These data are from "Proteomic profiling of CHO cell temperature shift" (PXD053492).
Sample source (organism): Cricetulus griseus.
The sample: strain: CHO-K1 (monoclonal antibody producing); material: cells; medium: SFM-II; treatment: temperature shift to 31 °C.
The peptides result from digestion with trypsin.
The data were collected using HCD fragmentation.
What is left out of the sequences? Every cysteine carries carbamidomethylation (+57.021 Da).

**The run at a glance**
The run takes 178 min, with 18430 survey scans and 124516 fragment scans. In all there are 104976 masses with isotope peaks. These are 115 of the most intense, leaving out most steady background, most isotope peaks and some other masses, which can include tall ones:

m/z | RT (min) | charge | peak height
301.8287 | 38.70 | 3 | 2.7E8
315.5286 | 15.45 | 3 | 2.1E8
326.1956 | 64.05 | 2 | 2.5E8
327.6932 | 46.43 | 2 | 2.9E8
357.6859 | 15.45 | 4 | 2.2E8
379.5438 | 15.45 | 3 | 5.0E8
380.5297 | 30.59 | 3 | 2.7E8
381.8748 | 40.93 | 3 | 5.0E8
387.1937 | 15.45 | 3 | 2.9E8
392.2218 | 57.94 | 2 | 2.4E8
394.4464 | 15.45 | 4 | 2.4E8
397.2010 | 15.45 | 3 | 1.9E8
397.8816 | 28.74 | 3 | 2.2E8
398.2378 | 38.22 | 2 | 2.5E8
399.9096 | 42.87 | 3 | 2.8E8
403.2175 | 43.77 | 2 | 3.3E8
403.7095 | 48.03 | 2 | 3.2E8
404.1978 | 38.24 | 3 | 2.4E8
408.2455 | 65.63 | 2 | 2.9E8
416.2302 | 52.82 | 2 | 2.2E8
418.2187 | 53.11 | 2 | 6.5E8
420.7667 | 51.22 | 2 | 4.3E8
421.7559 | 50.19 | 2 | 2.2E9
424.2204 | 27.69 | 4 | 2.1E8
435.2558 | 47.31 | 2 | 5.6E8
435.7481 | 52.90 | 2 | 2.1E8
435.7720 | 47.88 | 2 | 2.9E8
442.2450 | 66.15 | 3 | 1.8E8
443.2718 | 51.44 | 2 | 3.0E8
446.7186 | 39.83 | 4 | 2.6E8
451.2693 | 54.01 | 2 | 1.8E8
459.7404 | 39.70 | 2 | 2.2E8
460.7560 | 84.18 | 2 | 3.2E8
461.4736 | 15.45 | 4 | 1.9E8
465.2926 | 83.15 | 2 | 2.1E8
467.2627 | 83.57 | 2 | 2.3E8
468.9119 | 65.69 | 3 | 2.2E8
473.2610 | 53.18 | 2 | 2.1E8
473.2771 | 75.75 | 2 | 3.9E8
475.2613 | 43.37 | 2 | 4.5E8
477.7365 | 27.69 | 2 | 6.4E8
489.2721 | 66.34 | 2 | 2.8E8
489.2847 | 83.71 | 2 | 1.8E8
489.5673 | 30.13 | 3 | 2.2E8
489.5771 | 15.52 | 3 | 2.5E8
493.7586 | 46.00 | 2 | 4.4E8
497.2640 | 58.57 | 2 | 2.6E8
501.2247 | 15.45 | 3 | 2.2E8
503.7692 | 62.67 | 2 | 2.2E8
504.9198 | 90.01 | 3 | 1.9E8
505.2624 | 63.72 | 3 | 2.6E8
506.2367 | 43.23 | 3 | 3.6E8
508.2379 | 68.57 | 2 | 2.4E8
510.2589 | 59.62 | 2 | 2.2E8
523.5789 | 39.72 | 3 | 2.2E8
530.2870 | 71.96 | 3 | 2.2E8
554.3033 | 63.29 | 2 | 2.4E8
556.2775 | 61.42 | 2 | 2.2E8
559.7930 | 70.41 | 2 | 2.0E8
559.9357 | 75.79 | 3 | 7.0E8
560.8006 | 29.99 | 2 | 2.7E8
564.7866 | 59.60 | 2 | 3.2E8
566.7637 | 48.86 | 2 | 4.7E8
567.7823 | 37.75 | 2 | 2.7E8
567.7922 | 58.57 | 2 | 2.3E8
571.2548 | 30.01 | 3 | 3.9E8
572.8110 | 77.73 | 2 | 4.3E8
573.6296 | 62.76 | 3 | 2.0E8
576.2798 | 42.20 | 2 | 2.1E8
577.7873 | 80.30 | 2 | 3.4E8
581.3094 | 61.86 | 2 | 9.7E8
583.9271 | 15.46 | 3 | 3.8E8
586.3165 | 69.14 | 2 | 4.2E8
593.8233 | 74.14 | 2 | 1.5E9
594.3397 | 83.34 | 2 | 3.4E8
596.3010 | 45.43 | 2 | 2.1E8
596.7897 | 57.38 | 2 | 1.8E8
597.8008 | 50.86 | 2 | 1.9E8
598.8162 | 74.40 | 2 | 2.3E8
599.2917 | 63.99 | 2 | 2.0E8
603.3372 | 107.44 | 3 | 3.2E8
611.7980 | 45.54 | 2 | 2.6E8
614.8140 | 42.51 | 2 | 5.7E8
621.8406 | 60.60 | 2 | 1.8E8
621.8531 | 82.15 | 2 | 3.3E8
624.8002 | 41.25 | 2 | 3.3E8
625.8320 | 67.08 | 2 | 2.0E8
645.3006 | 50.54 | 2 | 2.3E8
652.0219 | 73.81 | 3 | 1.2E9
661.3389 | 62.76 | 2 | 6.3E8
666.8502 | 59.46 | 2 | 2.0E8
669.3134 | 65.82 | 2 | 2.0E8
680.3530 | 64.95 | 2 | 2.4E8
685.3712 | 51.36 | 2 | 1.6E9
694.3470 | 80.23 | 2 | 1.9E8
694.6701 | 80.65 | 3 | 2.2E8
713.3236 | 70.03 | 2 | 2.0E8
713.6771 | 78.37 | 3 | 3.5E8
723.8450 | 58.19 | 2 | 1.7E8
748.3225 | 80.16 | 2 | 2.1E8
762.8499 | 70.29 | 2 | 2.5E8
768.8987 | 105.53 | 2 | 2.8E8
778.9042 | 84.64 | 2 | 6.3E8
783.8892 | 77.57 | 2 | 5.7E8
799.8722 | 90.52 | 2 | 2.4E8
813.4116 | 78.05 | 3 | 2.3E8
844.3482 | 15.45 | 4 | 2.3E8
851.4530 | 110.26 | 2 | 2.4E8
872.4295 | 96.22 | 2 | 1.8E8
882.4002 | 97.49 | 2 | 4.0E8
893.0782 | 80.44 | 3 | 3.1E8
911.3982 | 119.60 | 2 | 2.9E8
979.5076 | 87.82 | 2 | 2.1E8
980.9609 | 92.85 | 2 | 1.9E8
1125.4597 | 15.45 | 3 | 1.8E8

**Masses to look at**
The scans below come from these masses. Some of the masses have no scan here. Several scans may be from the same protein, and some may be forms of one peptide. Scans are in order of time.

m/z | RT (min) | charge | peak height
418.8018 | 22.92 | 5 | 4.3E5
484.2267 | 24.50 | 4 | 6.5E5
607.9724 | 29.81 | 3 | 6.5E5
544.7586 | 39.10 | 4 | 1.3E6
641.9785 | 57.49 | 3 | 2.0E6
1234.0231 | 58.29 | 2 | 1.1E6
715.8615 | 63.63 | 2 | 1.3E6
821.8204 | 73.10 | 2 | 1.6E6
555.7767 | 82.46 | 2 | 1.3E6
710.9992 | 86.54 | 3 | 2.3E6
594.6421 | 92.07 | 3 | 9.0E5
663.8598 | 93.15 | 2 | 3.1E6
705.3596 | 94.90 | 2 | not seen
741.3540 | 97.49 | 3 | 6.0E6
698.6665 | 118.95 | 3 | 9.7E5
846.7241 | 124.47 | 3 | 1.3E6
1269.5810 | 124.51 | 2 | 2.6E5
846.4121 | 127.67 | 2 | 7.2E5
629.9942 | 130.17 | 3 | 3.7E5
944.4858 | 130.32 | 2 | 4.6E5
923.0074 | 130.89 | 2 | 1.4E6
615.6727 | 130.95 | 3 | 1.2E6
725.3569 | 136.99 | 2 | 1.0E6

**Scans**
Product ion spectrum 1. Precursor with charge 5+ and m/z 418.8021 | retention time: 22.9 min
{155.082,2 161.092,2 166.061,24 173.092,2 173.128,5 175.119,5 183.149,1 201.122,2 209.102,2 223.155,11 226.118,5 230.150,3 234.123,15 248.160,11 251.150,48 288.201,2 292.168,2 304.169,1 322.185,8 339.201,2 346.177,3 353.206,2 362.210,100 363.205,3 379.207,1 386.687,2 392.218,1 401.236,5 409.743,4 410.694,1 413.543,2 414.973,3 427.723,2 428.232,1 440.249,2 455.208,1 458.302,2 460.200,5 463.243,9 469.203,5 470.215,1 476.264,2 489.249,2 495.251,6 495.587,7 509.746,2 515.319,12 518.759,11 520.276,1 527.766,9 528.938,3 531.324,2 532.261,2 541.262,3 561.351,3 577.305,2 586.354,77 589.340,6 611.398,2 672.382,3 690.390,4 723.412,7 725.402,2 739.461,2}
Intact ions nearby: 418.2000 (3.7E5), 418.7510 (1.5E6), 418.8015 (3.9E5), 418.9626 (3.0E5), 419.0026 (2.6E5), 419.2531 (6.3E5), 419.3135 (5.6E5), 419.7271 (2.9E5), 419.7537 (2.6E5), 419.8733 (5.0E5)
Fragment matches: 175.119 is y1, 226.118 is b2-NH3, 363.205 is y6^2, 427.723 is y7^2, 460.200 is b8-H2O^2, 463.243 is y8^2, 469.203 is b8^2, 518.759 is y9-H2O^2, 527.766 is y9^2, 531.324 is y4, 577.305 is y10^2, 725.402 is y6
Possible peptides:
  NKHPDEDTVEAEGHEVKR (highly likely)
Source protein: Serine/threonine-protein phosphatase 4 regulatory subunit 2 isoform X2 (Ppp4r2, A0A9J7GKL7)
Probable co-eluting peptide: IHAGPITK (2+, m/z 418.75): 248.160 is y2, 251.150 is b2, 322.185 is b3, 379.207 is b4, 515.319 is y5, 586.354 is y6, 589.340 is b6, 690.390 is b7, 723.412 is y7

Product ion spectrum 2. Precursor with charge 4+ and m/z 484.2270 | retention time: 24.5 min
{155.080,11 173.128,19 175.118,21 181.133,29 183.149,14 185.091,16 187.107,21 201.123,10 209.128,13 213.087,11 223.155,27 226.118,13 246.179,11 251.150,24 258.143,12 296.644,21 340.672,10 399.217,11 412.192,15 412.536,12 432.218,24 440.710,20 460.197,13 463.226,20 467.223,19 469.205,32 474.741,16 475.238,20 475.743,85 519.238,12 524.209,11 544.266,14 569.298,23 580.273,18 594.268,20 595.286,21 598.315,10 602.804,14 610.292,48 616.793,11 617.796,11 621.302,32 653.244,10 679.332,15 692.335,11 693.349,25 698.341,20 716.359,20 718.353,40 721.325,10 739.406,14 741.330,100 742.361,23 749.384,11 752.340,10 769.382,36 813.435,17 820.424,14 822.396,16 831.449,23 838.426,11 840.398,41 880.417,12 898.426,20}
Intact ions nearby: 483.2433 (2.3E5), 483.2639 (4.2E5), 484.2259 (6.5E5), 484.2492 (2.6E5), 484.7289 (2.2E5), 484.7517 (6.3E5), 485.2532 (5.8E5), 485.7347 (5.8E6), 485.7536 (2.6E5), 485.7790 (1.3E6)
Fragment matches: 226.118 is b2-NH3, 246.179 is y2, 296.644 is b5^2, 340.672 is y6-H2O^2, 440.710 is y8-H2O^2, 460.197 is b8-H2O^2, 469.205 is b8^2, 569.298 is y5, 698.341 is y6, 721.325 is b6, 769.382 is y7, 880.417 is y8-H2O, 898.426 is y8
Possible peptides:
  NKHPDEDTVEAEGHEVK (almost certain)
Source protein: Serine/threonine-protein phosphatase 4 regulatory subunit 2 isoform X2 (Ppp4r2, A0A9J7GKL7)

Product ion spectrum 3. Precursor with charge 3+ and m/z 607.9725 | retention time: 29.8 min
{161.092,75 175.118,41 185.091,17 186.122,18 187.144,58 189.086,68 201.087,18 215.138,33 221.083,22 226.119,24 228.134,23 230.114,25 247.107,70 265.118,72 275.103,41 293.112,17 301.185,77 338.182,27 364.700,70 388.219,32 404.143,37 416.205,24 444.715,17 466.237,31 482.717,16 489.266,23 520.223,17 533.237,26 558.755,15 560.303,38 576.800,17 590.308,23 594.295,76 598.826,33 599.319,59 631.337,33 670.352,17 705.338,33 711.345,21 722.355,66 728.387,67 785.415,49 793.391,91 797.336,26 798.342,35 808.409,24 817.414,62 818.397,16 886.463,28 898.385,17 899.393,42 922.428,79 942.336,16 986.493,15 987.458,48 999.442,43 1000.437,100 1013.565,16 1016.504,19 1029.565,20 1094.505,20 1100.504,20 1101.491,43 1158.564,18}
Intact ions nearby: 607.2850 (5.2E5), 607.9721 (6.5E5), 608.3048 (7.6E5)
Fragment matches: 161.092 is a2, 186.122 is y2-H2O, 189.086 is b2, 226.119 is GPA internal, 301.185 is y3, 364.700 is y8^2, 388.219 is y4, 489.266 is y5, 533.237 is b5-H2O, 560.303 is y6, 631.337 is y7, 728.387 is y8, 785.415 is y9, 817.414 is y17^2, 886.463 is y10, 1094.505 is b11, 1158.564 is y13
Possible peptides:
  TSPQHLGSQTGPAATSPGK (almost certain)
Source protein: Rho GTPase-activating protein 22 isoform X1 (Arhgap22, A0A9J7F2J7)

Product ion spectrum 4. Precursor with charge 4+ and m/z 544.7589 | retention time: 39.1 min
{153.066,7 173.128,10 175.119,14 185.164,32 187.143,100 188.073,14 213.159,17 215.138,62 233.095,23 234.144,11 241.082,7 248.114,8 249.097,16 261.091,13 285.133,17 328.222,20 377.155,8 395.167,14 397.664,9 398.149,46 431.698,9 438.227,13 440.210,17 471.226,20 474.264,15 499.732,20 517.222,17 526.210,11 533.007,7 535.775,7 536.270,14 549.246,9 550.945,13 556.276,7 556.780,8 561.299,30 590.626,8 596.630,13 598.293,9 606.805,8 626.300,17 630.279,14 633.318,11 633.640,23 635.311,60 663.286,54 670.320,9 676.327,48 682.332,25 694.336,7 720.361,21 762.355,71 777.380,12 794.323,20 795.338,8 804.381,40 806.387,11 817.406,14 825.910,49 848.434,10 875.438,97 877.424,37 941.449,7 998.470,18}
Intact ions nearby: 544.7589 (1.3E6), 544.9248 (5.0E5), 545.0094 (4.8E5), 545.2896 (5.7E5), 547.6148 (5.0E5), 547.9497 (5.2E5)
Fragment matches: 175.119 is y1, 233.095 is a2, 261.091 is b2, 377.155 is EQH-H2O internal, 395.167 is EQH internal, 397.664 is b7^2, 471.226 is y8^2, 474.264 is y4, 499.732 is y9^2, 526.210 is b4, 550.945 is y16^3, 556.276 is y10^2, 556.780 is y10^2 13C, 561.299 is y5, 596.630 is y17^3, 598.293 is y11-NH3^2, 606.805 is y11^2, 626.300 is y12-H2O^2, 635.311 is y12^2, 676.327 is y6, 682.332 is y19^3, 720.361 is y14^2, 777.380 is y15^2, 794.323 is b7, 804.381 is y7, 817.406 is y16-NH3^2, 825.910 is y16^2, 941.449 is y8, 998.470 is y9
Possible peptides:
  MEQHPNGIGTLGHQDSPTTR (almost certain)
Source protein: tRNA (uracil-5-)-methyltransferase homolog A (Trmt2a, G3HEQ2)
Probable co-eluting peptide: TLLVNCQNK (2+, m/z 545.29): 215.138 is b2, 328.222 is b3, 549.246 is y4, 663.286 is y5, 762.355 is y6, 875.438 is y7

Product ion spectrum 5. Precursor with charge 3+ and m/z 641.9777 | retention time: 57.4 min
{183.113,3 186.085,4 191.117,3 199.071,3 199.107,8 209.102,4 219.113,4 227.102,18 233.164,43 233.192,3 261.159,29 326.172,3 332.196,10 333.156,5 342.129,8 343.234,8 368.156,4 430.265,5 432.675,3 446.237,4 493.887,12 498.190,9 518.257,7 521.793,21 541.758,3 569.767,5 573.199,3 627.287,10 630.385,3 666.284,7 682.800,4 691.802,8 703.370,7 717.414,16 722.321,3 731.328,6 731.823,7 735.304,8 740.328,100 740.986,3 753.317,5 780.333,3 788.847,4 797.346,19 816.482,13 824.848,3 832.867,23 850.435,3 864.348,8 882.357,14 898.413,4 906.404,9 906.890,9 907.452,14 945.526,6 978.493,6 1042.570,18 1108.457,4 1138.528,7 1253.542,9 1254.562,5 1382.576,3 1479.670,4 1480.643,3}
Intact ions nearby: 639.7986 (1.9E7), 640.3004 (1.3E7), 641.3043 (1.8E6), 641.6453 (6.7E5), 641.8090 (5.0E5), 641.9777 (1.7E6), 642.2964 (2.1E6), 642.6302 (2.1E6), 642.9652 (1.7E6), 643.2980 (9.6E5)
Fragment matches: 209.102 is b2, 326.172 is PEV internal, 343.234 is y3, 368.156 is b8-H2O^2, 430.265 is y4, 432.675 is b9-H2O^2, 498.190 is b5, 521.793 is y10^2, 630.385 is y6, 666.284 is b7, 717.414 is y7, 735.304 is b8-H2O, 753.317 is b8, 816.482 is y8, 864.348 is b9-H2O, 882.357 is b9, 945.526 is y9, 1042.570 is y10, 1108.457 is b11
Possible peptides:
  AHSDSPASEPEVSSLSPVK (almost certain)
Source protein: Serine/threonine-protein phosphatase 4 regulatory subunit 2 isoform X2 (Ppp4r2, A0A9J7GKL7)
Probable co-eluting peptide: IFANPEDCAGFGKGENAK (3+, m/z 642.30): 261.159 is b2, 332.196 is b3, 446.237 is b4, 518.257 is y5, 703.370 is y7, 850.435 is y8, 978.493 is y10, 1138.528 is y11

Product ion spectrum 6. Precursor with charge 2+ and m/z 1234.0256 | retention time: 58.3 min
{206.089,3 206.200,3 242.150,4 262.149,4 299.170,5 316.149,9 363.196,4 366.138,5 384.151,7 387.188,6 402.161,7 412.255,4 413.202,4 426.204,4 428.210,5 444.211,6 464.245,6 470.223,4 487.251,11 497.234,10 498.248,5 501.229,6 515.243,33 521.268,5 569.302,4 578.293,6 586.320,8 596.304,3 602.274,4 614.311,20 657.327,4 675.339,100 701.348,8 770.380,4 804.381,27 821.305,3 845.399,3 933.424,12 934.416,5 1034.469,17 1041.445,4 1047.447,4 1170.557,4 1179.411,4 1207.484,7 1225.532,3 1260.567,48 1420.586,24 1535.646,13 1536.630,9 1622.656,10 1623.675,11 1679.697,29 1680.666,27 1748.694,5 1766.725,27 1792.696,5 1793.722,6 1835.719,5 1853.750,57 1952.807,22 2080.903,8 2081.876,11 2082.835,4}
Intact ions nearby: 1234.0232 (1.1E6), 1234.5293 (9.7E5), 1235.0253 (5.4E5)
Fragment matches: 242.150 is IAG internal, 262.149 is y2, 299.170 is AGAV internal, 316.149 is b3, 363.196 is y3, 387.188 is b4, 426.204 is b5-H2O, 444.211 is b5, 464.245 is y4, 487.251 is a6, 497.234 is b6-H2O, 501.229 is PGGTTS internal, 515.243 is b6, 521.268 is y5, 578.293 is y6, 586.320 is a7, 596.304 is b7-H2O, 614.311 is b7, 657.327 is y7-H2O, 675.339 is y7, 701.348 is b8, 770.380 is b9-H2O, 804.381 is y8, 845.399 is b10, 933.424 is y9, 1034.469 is y10, 1047.447 is b12, 1207.484 is b13, 1225.532 is p-NH3^2, 1260.567 is y12, 1420.586 is y13, 1535.646 is y14, 1622.656 is y15, 1679.697 is y16, 1748.694 is y17-H2O, 1766.725 is y17, 1792.696 is b18, 1835.719 is y18-H2O, 1853.750 is y18, 1952.807 is y19, 2080.903 is y21
Possible peptides:
  SDIAGAVSSGSDCPETEEPGGTTSR (almost certain)
Source protein: Serine/threonine-protein phosphatase 4 regulatory subunit 2 isoform X2 (Ppp4r2, A0A9J7GKL7)

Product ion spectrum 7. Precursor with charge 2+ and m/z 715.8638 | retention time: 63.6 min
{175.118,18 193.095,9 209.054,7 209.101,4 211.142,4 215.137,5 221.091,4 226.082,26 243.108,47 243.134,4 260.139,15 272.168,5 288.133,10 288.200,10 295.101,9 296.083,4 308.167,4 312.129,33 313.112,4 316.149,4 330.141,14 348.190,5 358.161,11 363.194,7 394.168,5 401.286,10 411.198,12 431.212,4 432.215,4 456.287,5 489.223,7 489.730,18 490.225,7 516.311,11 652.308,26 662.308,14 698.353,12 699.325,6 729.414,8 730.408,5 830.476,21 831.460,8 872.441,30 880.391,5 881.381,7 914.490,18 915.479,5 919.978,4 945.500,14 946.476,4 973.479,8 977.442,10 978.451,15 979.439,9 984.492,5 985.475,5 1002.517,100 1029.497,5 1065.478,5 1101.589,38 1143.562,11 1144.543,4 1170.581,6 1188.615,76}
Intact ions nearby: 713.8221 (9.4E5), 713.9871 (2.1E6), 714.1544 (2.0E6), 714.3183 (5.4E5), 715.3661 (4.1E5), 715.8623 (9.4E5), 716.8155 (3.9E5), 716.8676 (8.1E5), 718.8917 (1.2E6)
Fragment matches: 175.118 is y1, 226.082 is b2-NH3, 243.108 is b2, 288.200 is y2, 312.129 is b3-H2O, 313.112 is b3-NH3, 330.141 is b3, 401.286 is y3, 411.198 is b4-H2O, 516.311 is y4, 729.414 is y6, 830.476 is y7, 945.500 is y8, 1002.517 is y9, 1101.589 is y10, 1188.615 is y11
Possible peptides:
  NQSVGDTNVDLIR (almost certain)
Source protein: Lysosome membrane protein 2 isoform X2 (Scarb2, A0A8C2QIA3)

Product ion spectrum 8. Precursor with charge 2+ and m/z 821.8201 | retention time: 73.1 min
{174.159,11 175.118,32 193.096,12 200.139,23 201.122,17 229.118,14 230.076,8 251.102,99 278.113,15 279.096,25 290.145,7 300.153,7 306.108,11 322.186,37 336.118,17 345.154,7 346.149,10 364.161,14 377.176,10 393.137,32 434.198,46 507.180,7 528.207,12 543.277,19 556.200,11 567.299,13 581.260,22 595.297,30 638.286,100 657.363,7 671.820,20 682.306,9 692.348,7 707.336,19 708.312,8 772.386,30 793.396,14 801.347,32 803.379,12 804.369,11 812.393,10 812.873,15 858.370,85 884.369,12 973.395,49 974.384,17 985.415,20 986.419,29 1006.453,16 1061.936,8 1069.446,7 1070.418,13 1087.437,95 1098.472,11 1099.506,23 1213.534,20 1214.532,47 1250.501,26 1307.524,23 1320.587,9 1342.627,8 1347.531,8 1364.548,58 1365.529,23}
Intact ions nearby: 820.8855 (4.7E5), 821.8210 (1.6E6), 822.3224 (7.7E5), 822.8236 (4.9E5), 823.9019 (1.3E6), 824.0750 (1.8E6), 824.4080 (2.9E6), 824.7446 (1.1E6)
Fragment matches: 175.118 is y1, 230.076 is ND internal, 251.102 is a2, 278.113 is YN internal, 279.096 is b2, 290.145 is y2, 336.118 is b3, 377.176 is y3, 393.137 is b4, 434.198 is y4, 528.207 is a5, 556.200 is b5, 581.260 is y5, 638.286 is y6, 801.347 is y7, 858.370 is y8, 973.395 is y9, 1070.418 is y10-NH3, 1087.437 is y10, 1250.501 is y11, 1307.524 is y12, 1347.531 is y13-NH3, 1364.548 is y13
Possible peptides:
  DYGGYNDGYGFGSDR (almost certain)
Source protein: Heterogeneous nuclear ribonucleoprotein H2 (Hnrnph2, G3H605)

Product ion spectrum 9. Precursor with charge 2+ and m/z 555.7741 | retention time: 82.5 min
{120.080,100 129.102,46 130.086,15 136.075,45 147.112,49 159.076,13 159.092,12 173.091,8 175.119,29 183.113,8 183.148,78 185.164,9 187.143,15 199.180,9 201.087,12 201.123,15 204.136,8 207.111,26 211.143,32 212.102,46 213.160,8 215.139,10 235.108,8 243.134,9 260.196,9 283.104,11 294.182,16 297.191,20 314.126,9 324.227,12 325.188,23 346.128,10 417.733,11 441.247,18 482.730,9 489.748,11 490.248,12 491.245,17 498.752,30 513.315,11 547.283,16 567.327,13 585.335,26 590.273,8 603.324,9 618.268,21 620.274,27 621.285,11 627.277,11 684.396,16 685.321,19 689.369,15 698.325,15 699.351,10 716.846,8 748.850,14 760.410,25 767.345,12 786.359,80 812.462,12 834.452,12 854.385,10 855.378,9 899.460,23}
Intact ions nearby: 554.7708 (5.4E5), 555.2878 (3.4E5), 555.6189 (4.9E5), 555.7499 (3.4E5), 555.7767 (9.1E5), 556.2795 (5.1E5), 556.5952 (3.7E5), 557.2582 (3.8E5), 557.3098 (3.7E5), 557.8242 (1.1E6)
Fragment matches: 120.080 is imm F, 129.102 is y1-H2O, 130.086 is y1-NH3, 147.112 is y1, 212.102 is b3, 294.182 is y2, 297.191 is a4, 325.188 is b4, 441.247 is y3, 489.748 is y8-H2O^2, 490.248 is y8-NH3^2, 498.752 is y8^2, 685.321 is y5, 786.359 is y6, 899.460 is y7
Possible peptides:
  GGPITEDFFK (almost certain)
Source protein: Conserved oligomeric Golgi complex subunit 6 (Cog6, G3I7P9)
Probable co-eluting peptide: RLDVTVQSFGWSDR (3+, m/z 555.95): 175.119 is y1, 585.335 is b5, 620.274 is y5, 767.345 is y6, 812.462 is b7

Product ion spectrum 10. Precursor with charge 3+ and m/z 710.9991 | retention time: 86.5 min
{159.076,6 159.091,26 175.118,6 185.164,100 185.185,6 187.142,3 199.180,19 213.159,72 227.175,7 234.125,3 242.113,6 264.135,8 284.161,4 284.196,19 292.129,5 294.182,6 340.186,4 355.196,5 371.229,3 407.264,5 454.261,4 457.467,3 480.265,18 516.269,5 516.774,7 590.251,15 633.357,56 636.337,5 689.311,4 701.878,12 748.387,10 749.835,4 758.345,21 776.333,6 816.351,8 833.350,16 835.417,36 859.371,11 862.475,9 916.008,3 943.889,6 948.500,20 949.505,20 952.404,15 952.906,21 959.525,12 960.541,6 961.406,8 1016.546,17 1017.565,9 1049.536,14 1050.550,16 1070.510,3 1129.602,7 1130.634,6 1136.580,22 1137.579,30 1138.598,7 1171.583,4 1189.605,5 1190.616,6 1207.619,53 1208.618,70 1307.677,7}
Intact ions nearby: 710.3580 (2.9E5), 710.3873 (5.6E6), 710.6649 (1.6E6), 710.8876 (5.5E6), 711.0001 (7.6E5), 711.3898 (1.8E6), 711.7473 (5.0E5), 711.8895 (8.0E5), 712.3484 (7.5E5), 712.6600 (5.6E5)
Fragment matches: nothing assigned
Possible peptides: no confident match

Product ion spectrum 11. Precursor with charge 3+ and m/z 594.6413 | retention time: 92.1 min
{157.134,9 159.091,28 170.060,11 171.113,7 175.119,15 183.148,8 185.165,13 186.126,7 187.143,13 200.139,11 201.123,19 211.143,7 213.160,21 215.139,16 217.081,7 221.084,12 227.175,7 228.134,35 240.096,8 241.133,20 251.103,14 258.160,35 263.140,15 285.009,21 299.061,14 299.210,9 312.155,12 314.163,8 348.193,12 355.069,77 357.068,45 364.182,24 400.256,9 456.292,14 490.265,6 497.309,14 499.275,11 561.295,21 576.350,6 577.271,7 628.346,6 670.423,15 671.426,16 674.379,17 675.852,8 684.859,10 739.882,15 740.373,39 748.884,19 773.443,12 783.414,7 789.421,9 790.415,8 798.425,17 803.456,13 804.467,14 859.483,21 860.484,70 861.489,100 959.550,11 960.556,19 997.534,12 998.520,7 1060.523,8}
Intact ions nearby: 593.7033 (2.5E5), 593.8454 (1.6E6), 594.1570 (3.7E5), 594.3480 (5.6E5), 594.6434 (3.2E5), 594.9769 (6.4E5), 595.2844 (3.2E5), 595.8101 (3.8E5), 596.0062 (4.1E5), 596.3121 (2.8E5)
Fragment matches: 159.091 is imm W, 175.119 is y1, 258.160 is a2, 490.265 is y9-H2O^2, 499.275 is y9^2, 561.295 is y5, 674.379 is y6, 675.852 is y12-H2O^2, 684.859 is y12^2, 739.882 is b13^2, 740.373 is y13-NH3^2, 748.884 is y13^2, 773.443 is y7, 789.421 is y14-H2O^2, 798.425 is y14^2, 860.484 is y8, 997.534 is y9
Possible peptides:
  WVQEELHSVLGLSER (almost certain)
Source protein: Pre-mRNA-splicing factor ATP-dependent RNA helicase DHX16 (Dhx16, A0A8C2LR22)

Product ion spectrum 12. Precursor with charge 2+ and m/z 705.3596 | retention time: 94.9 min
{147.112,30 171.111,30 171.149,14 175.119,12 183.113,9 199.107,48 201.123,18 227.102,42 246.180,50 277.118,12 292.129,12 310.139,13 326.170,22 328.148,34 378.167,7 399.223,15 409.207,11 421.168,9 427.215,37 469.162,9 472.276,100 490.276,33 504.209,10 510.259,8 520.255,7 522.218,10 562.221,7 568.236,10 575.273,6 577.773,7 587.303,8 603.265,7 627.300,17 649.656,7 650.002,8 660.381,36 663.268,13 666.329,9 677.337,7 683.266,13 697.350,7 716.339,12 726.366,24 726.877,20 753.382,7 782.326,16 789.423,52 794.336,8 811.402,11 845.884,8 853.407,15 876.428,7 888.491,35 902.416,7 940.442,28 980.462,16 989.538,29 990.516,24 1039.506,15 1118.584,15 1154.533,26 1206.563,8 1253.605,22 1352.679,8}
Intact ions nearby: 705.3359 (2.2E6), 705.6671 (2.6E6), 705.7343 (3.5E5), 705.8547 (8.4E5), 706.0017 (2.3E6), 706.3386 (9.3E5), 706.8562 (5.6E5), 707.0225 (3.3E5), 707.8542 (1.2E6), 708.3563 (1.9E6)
Fragment matches: 175.119 is y1, 292.129 is b3, 378.167 is FET internal, 399.223 is VEGL internal, 421.168 is b4, 490.276 is y4, 504.209 is b5-H2O, 522.218 is b5, 660.381 is y6, 789.423 is y7, 888.491 is y8, 902.416 is b9-H2O, 989.538 is y9, 1118.584 is y10
Possible peptides:
  SGFETVEGLPAFR (highly likely)
Source protein: Lysosome membrane protein 2 isoform X2 (Scarb2, A0A8C2QIA3)

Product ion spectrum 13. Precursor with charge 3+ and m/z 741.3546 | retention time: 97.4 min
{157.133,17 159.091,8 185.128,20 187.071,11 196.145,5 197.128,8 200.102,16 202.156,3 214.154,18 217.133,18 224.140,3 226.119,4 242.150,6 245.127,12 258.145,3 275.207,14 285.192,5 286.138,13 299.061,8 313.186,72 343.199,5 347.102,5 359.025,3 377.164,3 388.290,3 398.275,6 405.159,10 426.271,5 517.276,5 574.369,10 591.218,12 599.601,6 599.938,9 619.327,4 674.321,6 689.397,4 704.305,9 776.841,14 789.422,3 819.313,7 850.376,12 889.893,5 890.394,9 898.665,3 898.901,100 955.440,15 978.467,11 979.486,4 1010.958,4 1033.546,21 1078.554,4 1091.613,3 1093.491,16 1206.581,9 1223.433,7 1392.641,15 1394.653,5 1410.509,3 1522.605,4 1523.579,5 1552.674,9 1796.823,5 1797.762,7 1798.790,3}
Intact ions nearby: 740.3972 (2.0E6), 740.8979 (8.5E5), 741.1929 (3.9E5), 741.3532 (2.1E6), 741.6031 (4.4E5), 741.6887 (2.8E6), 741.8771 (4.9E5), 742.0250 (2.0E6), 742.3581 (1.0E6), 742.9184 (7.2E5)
Fragment matches: 157.133 is a2, 159.091 is imm W, 185.128 is b2, 187.071 is GE internal, 200.102 is AQ internal, 214.154 is QI-CO internal, 217.133 is PF-CO internal, 242.150 is QI internal, 245.127 is PF internal, 275.207 is y2, 285.192 is a3, 313.186 is b3, 347.102 is CGE internal, 388.290 is y3, 398.275 is a4, 405.159 is PFC internal, 426.271 is b4, 574.369 is y4, 591.218 is PFCGE internal, 689.397 is y5, 704.305 is PFCGEI internal, 776.841 is y12^2, 850.376 is y13^2, 889.893 is y14-H2O^2, 890.394 is y14-NH3^2, 898.901 is y14^2, 955.440 is y15^2, 978.467 is y7, 1010.958 is y16-NH3^2, 1093.491 is y8, 1206.581 is y9, 1392.641 is y11, 1552.674 is y12
Possible peptides:
  IAQIPFCGEIDCEDWIKK (almost certain)
Source protein: Bifunctional glutamate/proline--tRNA ligase (EPRS1, Q7SIA2)

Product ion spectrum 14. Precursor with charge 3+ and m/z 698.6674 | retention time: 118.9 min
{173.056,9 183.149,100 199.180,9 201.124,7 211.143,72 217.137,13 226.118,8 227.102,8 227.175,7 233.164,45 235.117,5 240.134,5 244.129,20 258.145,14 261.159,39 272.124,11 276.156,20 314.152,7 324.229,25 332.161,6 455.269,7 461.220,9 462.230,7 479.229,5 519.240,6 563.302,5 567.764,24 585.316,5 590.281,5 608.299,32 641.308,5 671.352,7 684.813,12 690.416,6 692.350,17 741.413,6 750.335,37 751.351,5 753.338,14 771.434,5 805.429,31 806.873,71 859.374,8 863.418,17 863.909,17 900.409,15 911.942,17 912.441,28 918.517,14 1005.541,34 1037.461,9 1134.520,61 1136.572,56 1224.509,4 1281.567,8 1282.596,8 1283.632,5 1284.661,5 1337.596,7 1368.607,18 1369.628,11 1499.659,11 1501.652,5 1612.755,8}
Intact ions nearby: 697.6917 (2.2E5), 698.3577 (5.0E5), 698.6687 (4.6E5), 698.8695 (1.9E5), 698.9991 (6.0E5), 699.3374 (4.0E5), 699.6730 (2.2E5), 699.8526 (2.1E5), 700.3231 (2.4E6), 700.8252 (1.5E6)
Fragment matches: 173.056 is b2, 244.129 is a3, 258.145 is y2-H2O, 272.124 is b3, 276.156 is y2, 314.152 is IMS-H2O internal, 324.229 is PII internal, 332.161 is IMS internal, 455.269 is PIIM internal, 479.229 is IMSF internal, 519.240 is y8^2, 567.764 is y9^2, 590.281 is y5, 608.299 is y15^3, 684.813 is y11^2, 750.335 is y12^2, 753.338 is y6, 806.873 is y13^2, 863.418 is y14^2, 900.409 is y7, 911.942 is y15^2, 912.441 is y15^2 13C, 1037.461 is y8, 1134.520 is y9, 1368.607 is y11, 1499.659 is y12, 1612.755 is y13
Possible peptides:
  N[Deamidated]GVPIIMSFPHFYQADEK (highly likely)
Source protein: Lysosome membrane protein 2 isoform X2 (Scarb2, A0A8C2QIA3)

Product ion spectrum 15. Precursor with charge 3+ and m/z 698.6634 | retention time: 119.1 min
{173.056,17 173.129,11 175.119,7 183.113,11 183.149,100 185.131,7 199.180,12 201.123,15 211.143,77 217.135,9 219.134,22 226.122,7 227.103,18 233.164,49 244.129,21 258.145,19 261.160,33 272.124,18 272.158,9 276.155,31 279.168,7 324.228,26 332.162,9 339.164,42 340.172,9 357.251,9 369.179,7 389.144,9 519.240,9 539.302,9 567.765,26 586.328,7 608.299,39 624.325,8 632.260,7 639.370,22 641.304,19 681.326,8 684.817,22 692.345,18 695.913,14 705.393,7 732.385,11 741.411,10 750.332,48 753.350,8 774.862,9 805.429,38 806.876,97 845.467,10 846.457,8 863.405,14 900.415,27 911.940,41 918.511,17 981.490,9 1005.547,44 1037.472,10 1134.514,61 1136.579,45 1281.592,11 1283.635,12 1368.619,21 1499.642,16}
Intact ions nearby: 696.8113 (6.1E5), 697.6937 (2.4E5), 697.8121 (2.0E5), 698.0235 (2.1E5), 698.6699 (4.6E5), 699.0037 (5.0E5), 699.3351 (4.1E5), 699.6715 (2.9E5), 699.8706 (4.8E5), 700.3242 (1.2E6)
The same precursor as scan 14 and at about the same time. Shared peaks include that scan's y11, y11^2, y12, y12^2, y13^2, y14^2, y15^2 and y15^3.
Fragment matches: 173.056 is b2, 244.129 is a3, 258.145 is y2-H2O, 272.124 is b3, 276.155 is y2, 324.228 is PII internal, 332.162 is IMS internal, 369.179 is b4, 519.240 is y8^2, 567.765 is y9^2, 608.299 is y15^3, 641.304 is y10^2, 684.817 is y11^2, 750.332 is y12^2, 753.350 is y6, 806.876 is y13^2, 863.405 is y14^2, 900.415 is y7, 911.940 is y15^2, 981.490 is y17-NH3^2, 1037.472 is y8, 1134.514 is y9, 1281.592 is y10, 1368.619 is y11, 1499.642 is y12
Possible peptides:
  N[Deamidated]GVPIIMSFPHFYQADEK (highly likely)
Source protein: Lysosome membrane protein 2 isoform X2 (Scarb2, A0A8C2QIA3)

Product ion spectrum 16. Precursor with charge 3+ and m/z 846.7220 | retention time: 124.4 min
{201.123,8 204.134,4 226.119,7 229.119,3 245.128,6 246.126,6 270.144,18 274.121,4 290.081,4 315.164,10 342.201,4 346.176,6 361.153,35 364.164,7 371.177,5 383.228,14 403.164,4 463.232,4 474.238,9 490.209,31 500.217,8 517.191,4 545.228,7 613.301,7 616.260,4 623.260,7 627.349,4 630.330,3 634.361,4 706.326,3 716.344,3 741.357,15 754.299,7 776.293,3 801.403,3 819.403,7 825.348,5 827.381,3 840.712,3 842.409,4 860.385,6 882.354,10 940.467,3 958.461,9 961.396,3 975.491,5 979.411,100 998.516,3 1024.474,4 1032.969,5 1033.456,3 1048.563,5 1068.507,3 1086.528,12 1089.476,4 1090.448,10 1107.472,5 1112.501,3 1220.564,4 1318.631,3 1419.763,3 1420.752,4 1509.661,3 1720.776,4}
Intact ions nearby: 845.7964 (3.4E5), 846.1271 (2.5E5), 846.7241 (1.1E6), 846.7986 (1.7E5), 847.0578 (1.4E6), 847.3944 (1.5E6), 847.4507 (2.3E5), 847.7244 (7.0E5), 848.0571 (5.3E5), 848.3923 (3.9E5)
Fragment matches: 201.123 is b2, 204.134 is y2, 226.119 is QP internal, 245.128 is PF internal, 246.126 is LC-CO internal, 274.121 is LC internal, 290.081 is CE internal, 346.176 is PFT internal, 361.153 is b3, 364.164 is y3, 371.177 is CIP internal, 403.164 is LCE internal, 463.232 is y4, 474.238 is b4, 490.209 is y9^2, 500.217 is PLCE internal, 517.191 is PGAMC internal, 613.301 is PLCEL internal, 616.260 is PGAMCV internal, 623.260 is y5, 716.344 is PFTPLC internal, 741.357 is PLCELQ internal, 754.299 is y6, 819.403 is b7, 825.348 is y7, 860.385 is y15^2, 882.354 is y8, 979.411 is y9, 1032.969 is y18^2, 1090.448 is y10-NH3, 1107.472 is y10, 1220.564 is y11
Possible peptides:
  SLCIPFTPLCELQPGAMCVCGK (almost certain)
Source protein: Bifunctional glutamate/proline--tRNA ligase (EPRS1, Q7SIA2)

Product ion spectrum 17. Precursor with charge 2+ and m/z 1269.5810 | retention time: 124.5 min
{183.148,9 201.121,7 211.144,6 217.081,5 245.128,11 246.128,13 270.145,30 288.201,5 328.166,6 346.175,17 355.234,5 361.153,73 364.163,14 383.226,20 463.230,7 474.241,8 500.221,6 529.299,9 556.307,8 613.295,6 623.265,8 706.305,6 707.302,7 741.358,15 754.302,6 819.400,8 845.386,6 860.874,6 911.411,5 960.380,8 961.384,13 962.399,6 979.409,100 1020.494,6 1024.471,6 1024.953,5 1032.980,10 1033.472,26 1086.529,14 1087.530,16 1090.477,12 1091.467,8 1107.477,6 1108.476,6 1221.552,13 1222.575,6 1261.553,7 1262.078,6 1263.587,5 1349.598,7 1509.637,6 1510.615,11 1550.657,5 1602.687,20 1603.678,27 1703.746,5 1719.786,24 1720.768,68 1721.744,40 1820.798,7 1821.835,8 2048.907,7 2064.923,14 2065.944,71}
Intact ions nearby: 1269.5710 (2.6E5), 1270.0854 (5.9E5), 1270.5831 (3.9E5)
Same neutral mass as scan 16, in a different charge state and at about the same time. Shared peaks include scan 16's b7, y3, y4, y5, y6, y9, y10 and y18^2.
Fragment matches: 201.121 is b2, 328.166 is PFT-H2O internal, 346.175 is PFT internal, 361.153 is b3, 364.163 is y3, 463.230 is y4, 474.241 is b4, 613.295 is PLCEL internal, 623.265 is y5, 741.358 is PLCELQ internal, 754.302 is y6, 819.400 is b7, 962.399 is y9-NH3, 979.409 is y9, 1024.471 is y18-NH3^2, 1032.980 is y18^2, 1107.477 is y10, 1108.476 is y10 13C, 1349.598 is y12, 1509.637 is y13, 1719.786 is y15, 1820.798 is y16, 2064.923 is y18
Possible peptides:
  SLCIPFTPLCELQPGAMCVCGK (almost certain)
Source protein: Bifunctional glutamate/proline--tRNA ligase (EPRS1, Q7SIA2)

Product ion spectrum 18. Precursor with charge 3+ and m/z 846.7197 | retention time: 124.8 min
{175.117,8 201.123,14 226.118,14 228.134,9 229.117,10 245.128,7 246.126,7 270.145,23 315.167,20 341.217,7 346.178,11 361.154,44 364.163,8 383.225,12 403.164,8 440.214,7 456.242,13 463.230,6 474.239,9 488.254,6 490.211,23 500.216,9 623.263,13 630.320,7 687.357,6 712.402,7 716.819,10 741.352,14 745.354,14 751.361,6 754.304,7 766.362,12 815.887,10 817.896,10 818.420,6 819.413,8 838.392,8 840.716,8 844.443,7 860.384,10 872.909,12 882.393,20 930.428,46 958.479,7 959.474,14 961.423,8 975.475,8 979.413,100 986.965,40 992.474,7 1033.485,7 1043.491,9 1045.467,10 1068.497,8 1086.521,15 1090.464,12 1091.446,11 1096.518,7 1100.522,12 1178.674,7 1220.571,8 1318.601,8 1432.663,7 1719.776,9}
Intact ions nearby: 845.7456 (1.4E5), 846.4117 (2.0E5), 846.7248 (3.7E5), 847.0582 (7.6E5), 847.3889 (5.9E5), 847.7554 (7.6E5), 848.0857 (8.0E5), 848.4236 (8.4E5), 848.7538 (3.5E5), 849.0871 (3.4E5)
Same precursor as scan 16 and at about the same time. Shared peaks include scan 16's y3, y4, y5, y6, y9, y9^2, y11 and y15^2.
Fragment matches: 201.123 is b2, 226.118 is PGA internal, 346.178 is PFT internal, 361.154 is b3, 364.163 is y3, 403.164 is LCE internal, 463.230 is y4, 474.239 is b4, 490.211 is y9^2, 500.216 is PLCE internal, 623.263 is y5, 754.304 is y6, 819.413 is b7, 840.716 is p-H2O^3, 860.384 is y15^2, 979.413 is y9, 1090.464 is y10-NH3, 1220.571 is y11, 1318.601 is b11, 1719.776 is y15
Possible peptides:
  SLCIPFTPLCELQPGAMCVCGK (highly likely)
Source protein: Bifunctional glutamate/proline--tRNA ligase (EPRS1, Q7SIA2)

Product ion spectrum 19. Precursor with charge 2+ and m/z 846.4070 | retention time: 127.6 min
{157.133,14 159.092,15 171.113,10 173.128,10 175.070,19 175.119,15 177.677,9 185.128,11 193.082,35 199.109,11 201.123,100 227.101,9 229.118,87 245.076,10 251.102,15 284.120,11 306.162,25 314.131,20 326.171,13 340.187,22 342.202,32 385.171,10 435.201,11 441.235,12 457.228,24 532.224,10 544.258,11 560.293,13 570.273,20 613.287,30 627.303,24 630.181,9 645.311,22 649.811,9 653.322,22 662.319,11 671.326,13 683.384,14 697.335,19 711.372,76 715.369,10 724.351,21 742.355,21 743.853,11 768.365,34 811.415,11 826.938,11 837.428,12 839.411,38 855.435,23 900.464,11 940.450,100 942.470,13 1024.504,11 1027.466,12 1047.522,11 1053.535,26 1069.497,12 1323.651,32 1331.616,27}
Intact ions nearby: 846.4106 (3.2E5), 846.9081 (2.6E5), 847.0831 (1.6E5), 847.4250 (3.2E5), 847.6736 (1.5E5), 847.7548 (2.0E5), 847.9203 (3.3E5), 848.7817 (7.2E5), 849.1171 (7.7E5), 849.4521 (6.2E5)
Fragment matches: 175.070 is y2-H2O, 193.082 is y2, 201.123 is a2, 229.118 is b2, 306.162 is y3, 340.187 is PLE internal, 342.202 is b3, 441.235 is TPLE internal, 457.228 is b4, 544.258 is b5, 570.273 is PLETE internal, 627.303 is b6-H2O, 645.311 is b6, 671.326 is PLETET internal, 724.351 is b7-H2O, 742.355 is b7, 837.428 is b8-H2O, 855.435 is b8, 1047.522 is y10
Possible peptides:
  DLLDSTPLETETALSS (almost certain)
Source protein: tRNA (uracil-5-)-methyltransferase homolog A (Trmt2a, G3HEQ2)
Probable co-eluting peptide: ERQPTVPESLADYITAAYVEMR (3+, m/z 847.08): 175.119 is y1, 435.201 is y3, 697.335 is y5, 711.372 is b6, 768.365 is y6, 839.411 is y7, 940.450 is y8, 1024.504 is b9, 1053.535 is y9, 1323.651 is b12

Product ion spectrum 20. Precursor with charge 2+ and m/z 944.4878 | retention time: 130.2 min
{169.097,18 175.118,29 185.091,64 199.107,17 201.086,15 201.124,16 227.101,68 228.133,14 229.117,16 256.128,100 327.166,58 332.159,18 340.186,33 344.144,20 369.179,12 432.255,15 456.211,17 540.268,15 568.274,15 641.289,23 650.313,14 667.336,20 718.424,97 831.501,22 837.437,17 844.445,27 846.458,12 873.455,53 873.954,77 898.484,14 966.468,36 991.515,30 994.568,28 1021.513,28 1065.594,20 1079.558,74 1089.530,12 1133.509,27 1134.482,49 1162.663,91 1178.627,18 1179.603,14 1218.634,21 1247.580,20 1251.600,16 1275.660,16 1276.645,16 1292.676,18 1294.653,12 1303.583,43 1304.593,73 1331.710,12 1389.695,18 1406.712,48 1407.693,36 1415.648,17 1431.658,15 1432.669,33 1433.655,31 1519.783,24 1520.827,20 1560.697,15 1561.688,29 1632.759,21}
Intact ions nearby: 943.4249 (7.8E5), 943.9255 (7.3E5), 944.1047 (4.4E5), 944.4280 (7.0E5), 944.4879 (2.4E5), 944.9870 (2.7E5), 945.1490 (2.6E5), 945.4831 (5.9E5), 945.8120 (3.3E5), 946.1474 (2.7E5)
Fragment matches: 369.179 is b4, 837.437 is y7, 873.455 is y15^2, 873.954 is y15^2 13C, 966.468 is y8, 1079.558 is y9, 1178.627 is y10, 1251.600 is b12, 1275.660 is y11-NH3, 1292.676 is y11, 1389.695 is y12-NH3, 1406.712 is y12, 1519.783 is y13
Possible peptides:
  AAPEINNVIEEATEFIK (almost certain)
Source protein: FUN14 domain-containing protein 1 (Fundc1, A0A061HV22)
Probable co-eluting peptide: LDSSDIYNELKETYPAYLPLYVAR (3+, m/z 945.14): 175.118 is y1, 229.117 is b2, 718.424 is y6, 831.501 is y7, 994.568 is y8, 1162.663 is y10

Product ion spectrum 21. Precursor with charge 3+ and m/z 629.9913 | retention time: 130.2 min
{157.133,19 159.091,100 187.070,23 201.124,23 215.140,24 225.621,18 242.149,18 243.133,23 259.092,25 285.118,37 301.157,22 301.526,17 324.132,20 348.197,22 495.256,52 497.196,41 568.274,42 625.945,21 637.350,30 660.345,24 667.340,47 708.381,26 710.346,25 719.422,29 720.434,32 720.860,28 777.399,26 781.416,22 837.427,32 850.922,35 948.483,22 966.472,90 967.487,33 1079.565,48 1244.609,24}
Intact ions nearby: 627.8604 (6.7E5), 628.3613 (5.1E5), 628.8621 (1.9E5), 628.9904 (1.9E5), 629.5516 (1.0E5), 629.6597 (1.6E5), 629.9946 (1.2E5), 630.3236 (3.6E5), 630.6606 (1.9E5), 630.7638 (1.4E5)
The same neutral mass as scan 20, at another charge and at about the same time. Shared peaks include scan 20's y7, y8 and y9.
Fragment matches: 637.350 is y5, 667.340 is PEINNV internal, 708.381 is y6, 710.346 is b7, 837.427 is y7, 948.483 is y8-H2O, 966.472 is y8, 1079.565 is y9
Possible peptides:
  AAPEINNVIEEATEFIK (highly likely)
Source protein: FUN14 domain-containing protein 1 (Fundc1, A0A061HV22)

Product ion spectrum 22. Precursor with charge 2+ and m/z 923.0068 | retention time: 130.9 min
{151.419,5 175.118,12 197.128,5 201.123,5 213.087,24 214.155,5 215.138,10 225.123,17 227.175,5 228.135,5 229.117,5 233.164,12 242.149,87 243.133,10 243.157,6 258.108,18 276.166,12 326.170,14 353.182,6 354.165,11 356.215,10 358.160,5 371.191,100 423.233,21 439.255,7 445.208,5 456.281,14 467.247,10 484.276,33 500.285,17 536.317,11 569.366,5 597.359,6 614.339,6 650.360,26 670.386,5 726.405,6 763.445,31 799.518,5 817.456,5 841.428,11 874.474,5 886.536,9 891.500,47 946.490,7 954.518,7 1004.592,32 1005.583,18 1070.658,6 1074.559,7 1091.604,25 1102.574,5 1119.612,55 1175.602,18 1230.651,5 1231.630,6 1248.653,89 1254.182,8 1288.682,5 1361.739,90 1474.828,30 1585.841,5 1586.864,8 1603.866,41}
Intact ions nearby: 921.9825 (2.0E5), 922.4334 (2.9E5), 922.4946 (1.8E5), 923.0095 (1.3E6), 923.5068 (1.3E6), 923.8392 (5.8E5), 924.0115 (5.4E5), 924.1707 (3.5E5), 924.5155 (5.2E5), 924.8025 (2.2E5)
Fragment matches: 175.118 is y1, 201.123 is DI-CO internal, 214.155 is a2, 215.138 is EI-CO internal, 225.123 is b2-NH3, 227.175 is IL internal, 228.135 is LN internal, 229.117 is DI internal, 242.149 is b2, 243.133 is EI internal, 258.108 is QE internal, 276.166 is y2, 353.182 is b3-H2O, 354.165 is b3-NH3, 356.215 is EIL internal, 358.160 is LED internal, 371.191 is b3, 423.233 is y3, 456.281 is a4, 467.247 is b4-NH3, 484.276 is b4, 536.317 is y4, 569.366 is a5, 597.359 is b5, 650.360 is y5, 726.405 is b6, 763.445 is y6, 841.428 is b7, 874.474 is y7-NH3, 891.500 is y7, 954.518 is b8, 1004.592 is y8, 1119.612 is y9, 1230.651 is y10-H2O, 1231.630 is y10-NH3, 1248.653 is y10, 1361.739 is y11, 1474.828 is y12, 1585.841 is y13-H2O, 1603.866 is y13
Possible peptides:
  LQEILEDIQLNLFTR (almost certain)
Source protein: Bifunctional glutamate/proline--tRNA ligase (EPRS1, Q7SIA2)

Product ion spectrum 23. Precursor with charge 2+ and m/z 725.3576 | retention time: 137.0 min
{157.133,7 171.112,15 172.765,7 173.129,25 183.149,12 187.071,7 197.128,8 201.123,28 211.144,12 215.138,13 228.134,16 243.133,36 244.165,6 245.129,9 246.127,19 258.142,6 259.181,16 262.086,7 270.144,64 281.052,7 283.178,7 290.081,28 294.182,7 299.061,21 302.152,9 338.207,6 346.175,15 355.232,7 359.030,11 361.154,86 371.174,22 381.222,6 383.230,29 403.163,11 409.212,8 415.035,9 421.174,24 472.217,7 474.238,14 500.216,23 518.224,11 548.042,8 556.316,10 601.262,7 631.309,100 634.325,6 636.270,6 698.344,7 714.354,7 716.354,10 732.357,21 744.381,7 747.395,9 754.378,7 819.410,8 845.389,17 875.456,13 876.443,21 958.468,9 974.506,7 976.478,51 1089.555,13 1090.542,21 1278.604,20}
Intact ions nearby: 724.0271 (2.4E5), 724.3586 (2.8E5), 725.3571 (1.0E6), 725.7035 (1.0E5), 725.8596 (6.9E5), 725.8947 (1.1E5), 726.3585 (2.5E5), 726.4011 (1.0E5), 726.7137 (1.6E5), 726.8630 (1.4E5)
Compared with scan 18, the neutral mass is about 1088.44 Da lighter. Shared peaks include scan 18's b2, b3, b4 and b7.
Fragment matches: 173.129 is a2, 183.149 is IP-CO internal, 201.123 is b2, 211.144 is IP internal, 243.133 is y2-H2O, 245.129 is PF internal, 262.086 is CE-CO internal, 290.081 is CE internal, 346.175 is PFT internal, 361.154 is b3, 371.174 is CIP internal, 403.163 is y3-H2O, 421.174 is y3, 474.238 is b4, 500.216 is PLCE internal, 631.309 is y5, 714.354 is y6-H2O, 716.354 is p-H2O^2, 732.357 is y6, 819.410 is b7, 958.468 is y8-H2O, 976.478 is y8, 1089.555 is y9
Possible peptides:
  SLCIPFTPLCEL (almost certain)
Source protein: Bifunctional glutamate/proline--tRNA ligase (EPRS1, Q7SIA2)

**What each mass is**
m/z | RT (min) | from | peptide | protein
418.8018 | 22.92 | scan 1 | NKHPDEDTVEAEGHEVKR | Ppp4r2
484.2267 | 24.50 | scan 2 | NKHPDEDTVEAEGHEVK | Ppp4r2
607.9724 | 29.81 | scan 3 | TSPQHLGSQTGPAATSPGK | Arhgap22
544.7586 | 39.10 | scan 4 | MEQHPNGIGTLGHQDSPTTR | Trmt2a
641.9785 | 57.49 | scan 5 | AHSDSPASEPEVSSLSPVK | Ppp4r2
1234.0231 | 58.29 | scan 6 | SDIAGAVSSGSDCPETEEPGGTTSR | Ppp4r2
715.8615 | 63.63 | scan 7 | NQSVGDTNVDLIR | Scarb2
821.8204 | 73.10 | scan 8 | DYGGYNDGYGFGSDR | Hnrnph2
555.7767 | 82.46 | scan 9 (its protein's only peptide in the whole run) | GGPITEDFFK | Cog6 (rests on one peptide)
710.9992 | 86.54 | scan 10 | unknown | -
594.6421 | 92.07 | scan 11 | WVQEELHSVLGLSER | Dhx16
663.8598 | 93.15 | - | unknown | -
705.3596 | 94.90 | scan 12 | SGFETVEGLPAFR | Scarb2
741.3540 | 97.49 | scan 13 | IAQIPFCGEIDCEDWIKK | EPRS1
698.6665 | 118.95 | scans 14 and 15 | N[Deamidated]GVPIIMSFPHFYQADEK | Scarb2
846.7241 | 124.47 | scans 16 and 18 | SLCIPFTPLCELQPGAMCVCGK | EPRS1
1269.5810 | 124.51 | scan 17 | SLCIPFTPLCELQPGAMCVCGK | EPRS1
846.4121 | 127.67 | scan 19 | DLLDSTPLETETALSS | Trmt2a
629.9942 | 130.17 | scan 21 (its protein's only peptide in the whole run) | AAPEINNVIEEATEFIK | Fundc1 (rests on one peptide)
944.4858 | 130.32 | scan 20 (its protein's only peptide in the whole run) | AAPEINNVIEEATEFIK | Fundc1 (rests on one peptide)
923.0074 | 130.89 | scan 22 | LQEILEDIQLNLFTR | EPRS1
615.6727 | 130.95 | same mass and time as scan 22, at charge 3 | LQEILEDIQLNLFTR | EPRS1
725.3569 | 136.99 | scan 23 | SLCIPFTPLCEL | EPRS1

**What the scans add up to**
- Scans 1, 2, 5 and 6: 4 peptides of Serine/threonine-protein phosphatase 4 regulatory subunit 2 isoform X2 (Ppp4r2, A0A9J7GKL7). These scans cover residues 212-248 and 367-391 of its 421 residues.
- Scans 4 and 19: 2 peptides of tRNA (uracil-5-)-methyltransferase homolog A (Trmt2a, G3HEQ2). These scans cover residues 590-625 of its 625 residues.
- Scans 7, 12, 14 and 15: 3 peptides of Lysosome membrane protein 2 isoform X2 (Scarb2, A0A8C2QIA3). These scans cover residues 122-134, 282-294 and 331-348 of its 478 residues.
- Scans 13, 16, 17, 18, 22 and 23: 4 peptides of Bifunctional glutamate/proline--tRNA ligase (EPRS1, Q7SIA2). These scans cover residues 1400-1414, 1441-1458 and 1477-1498 of its 1511 residues.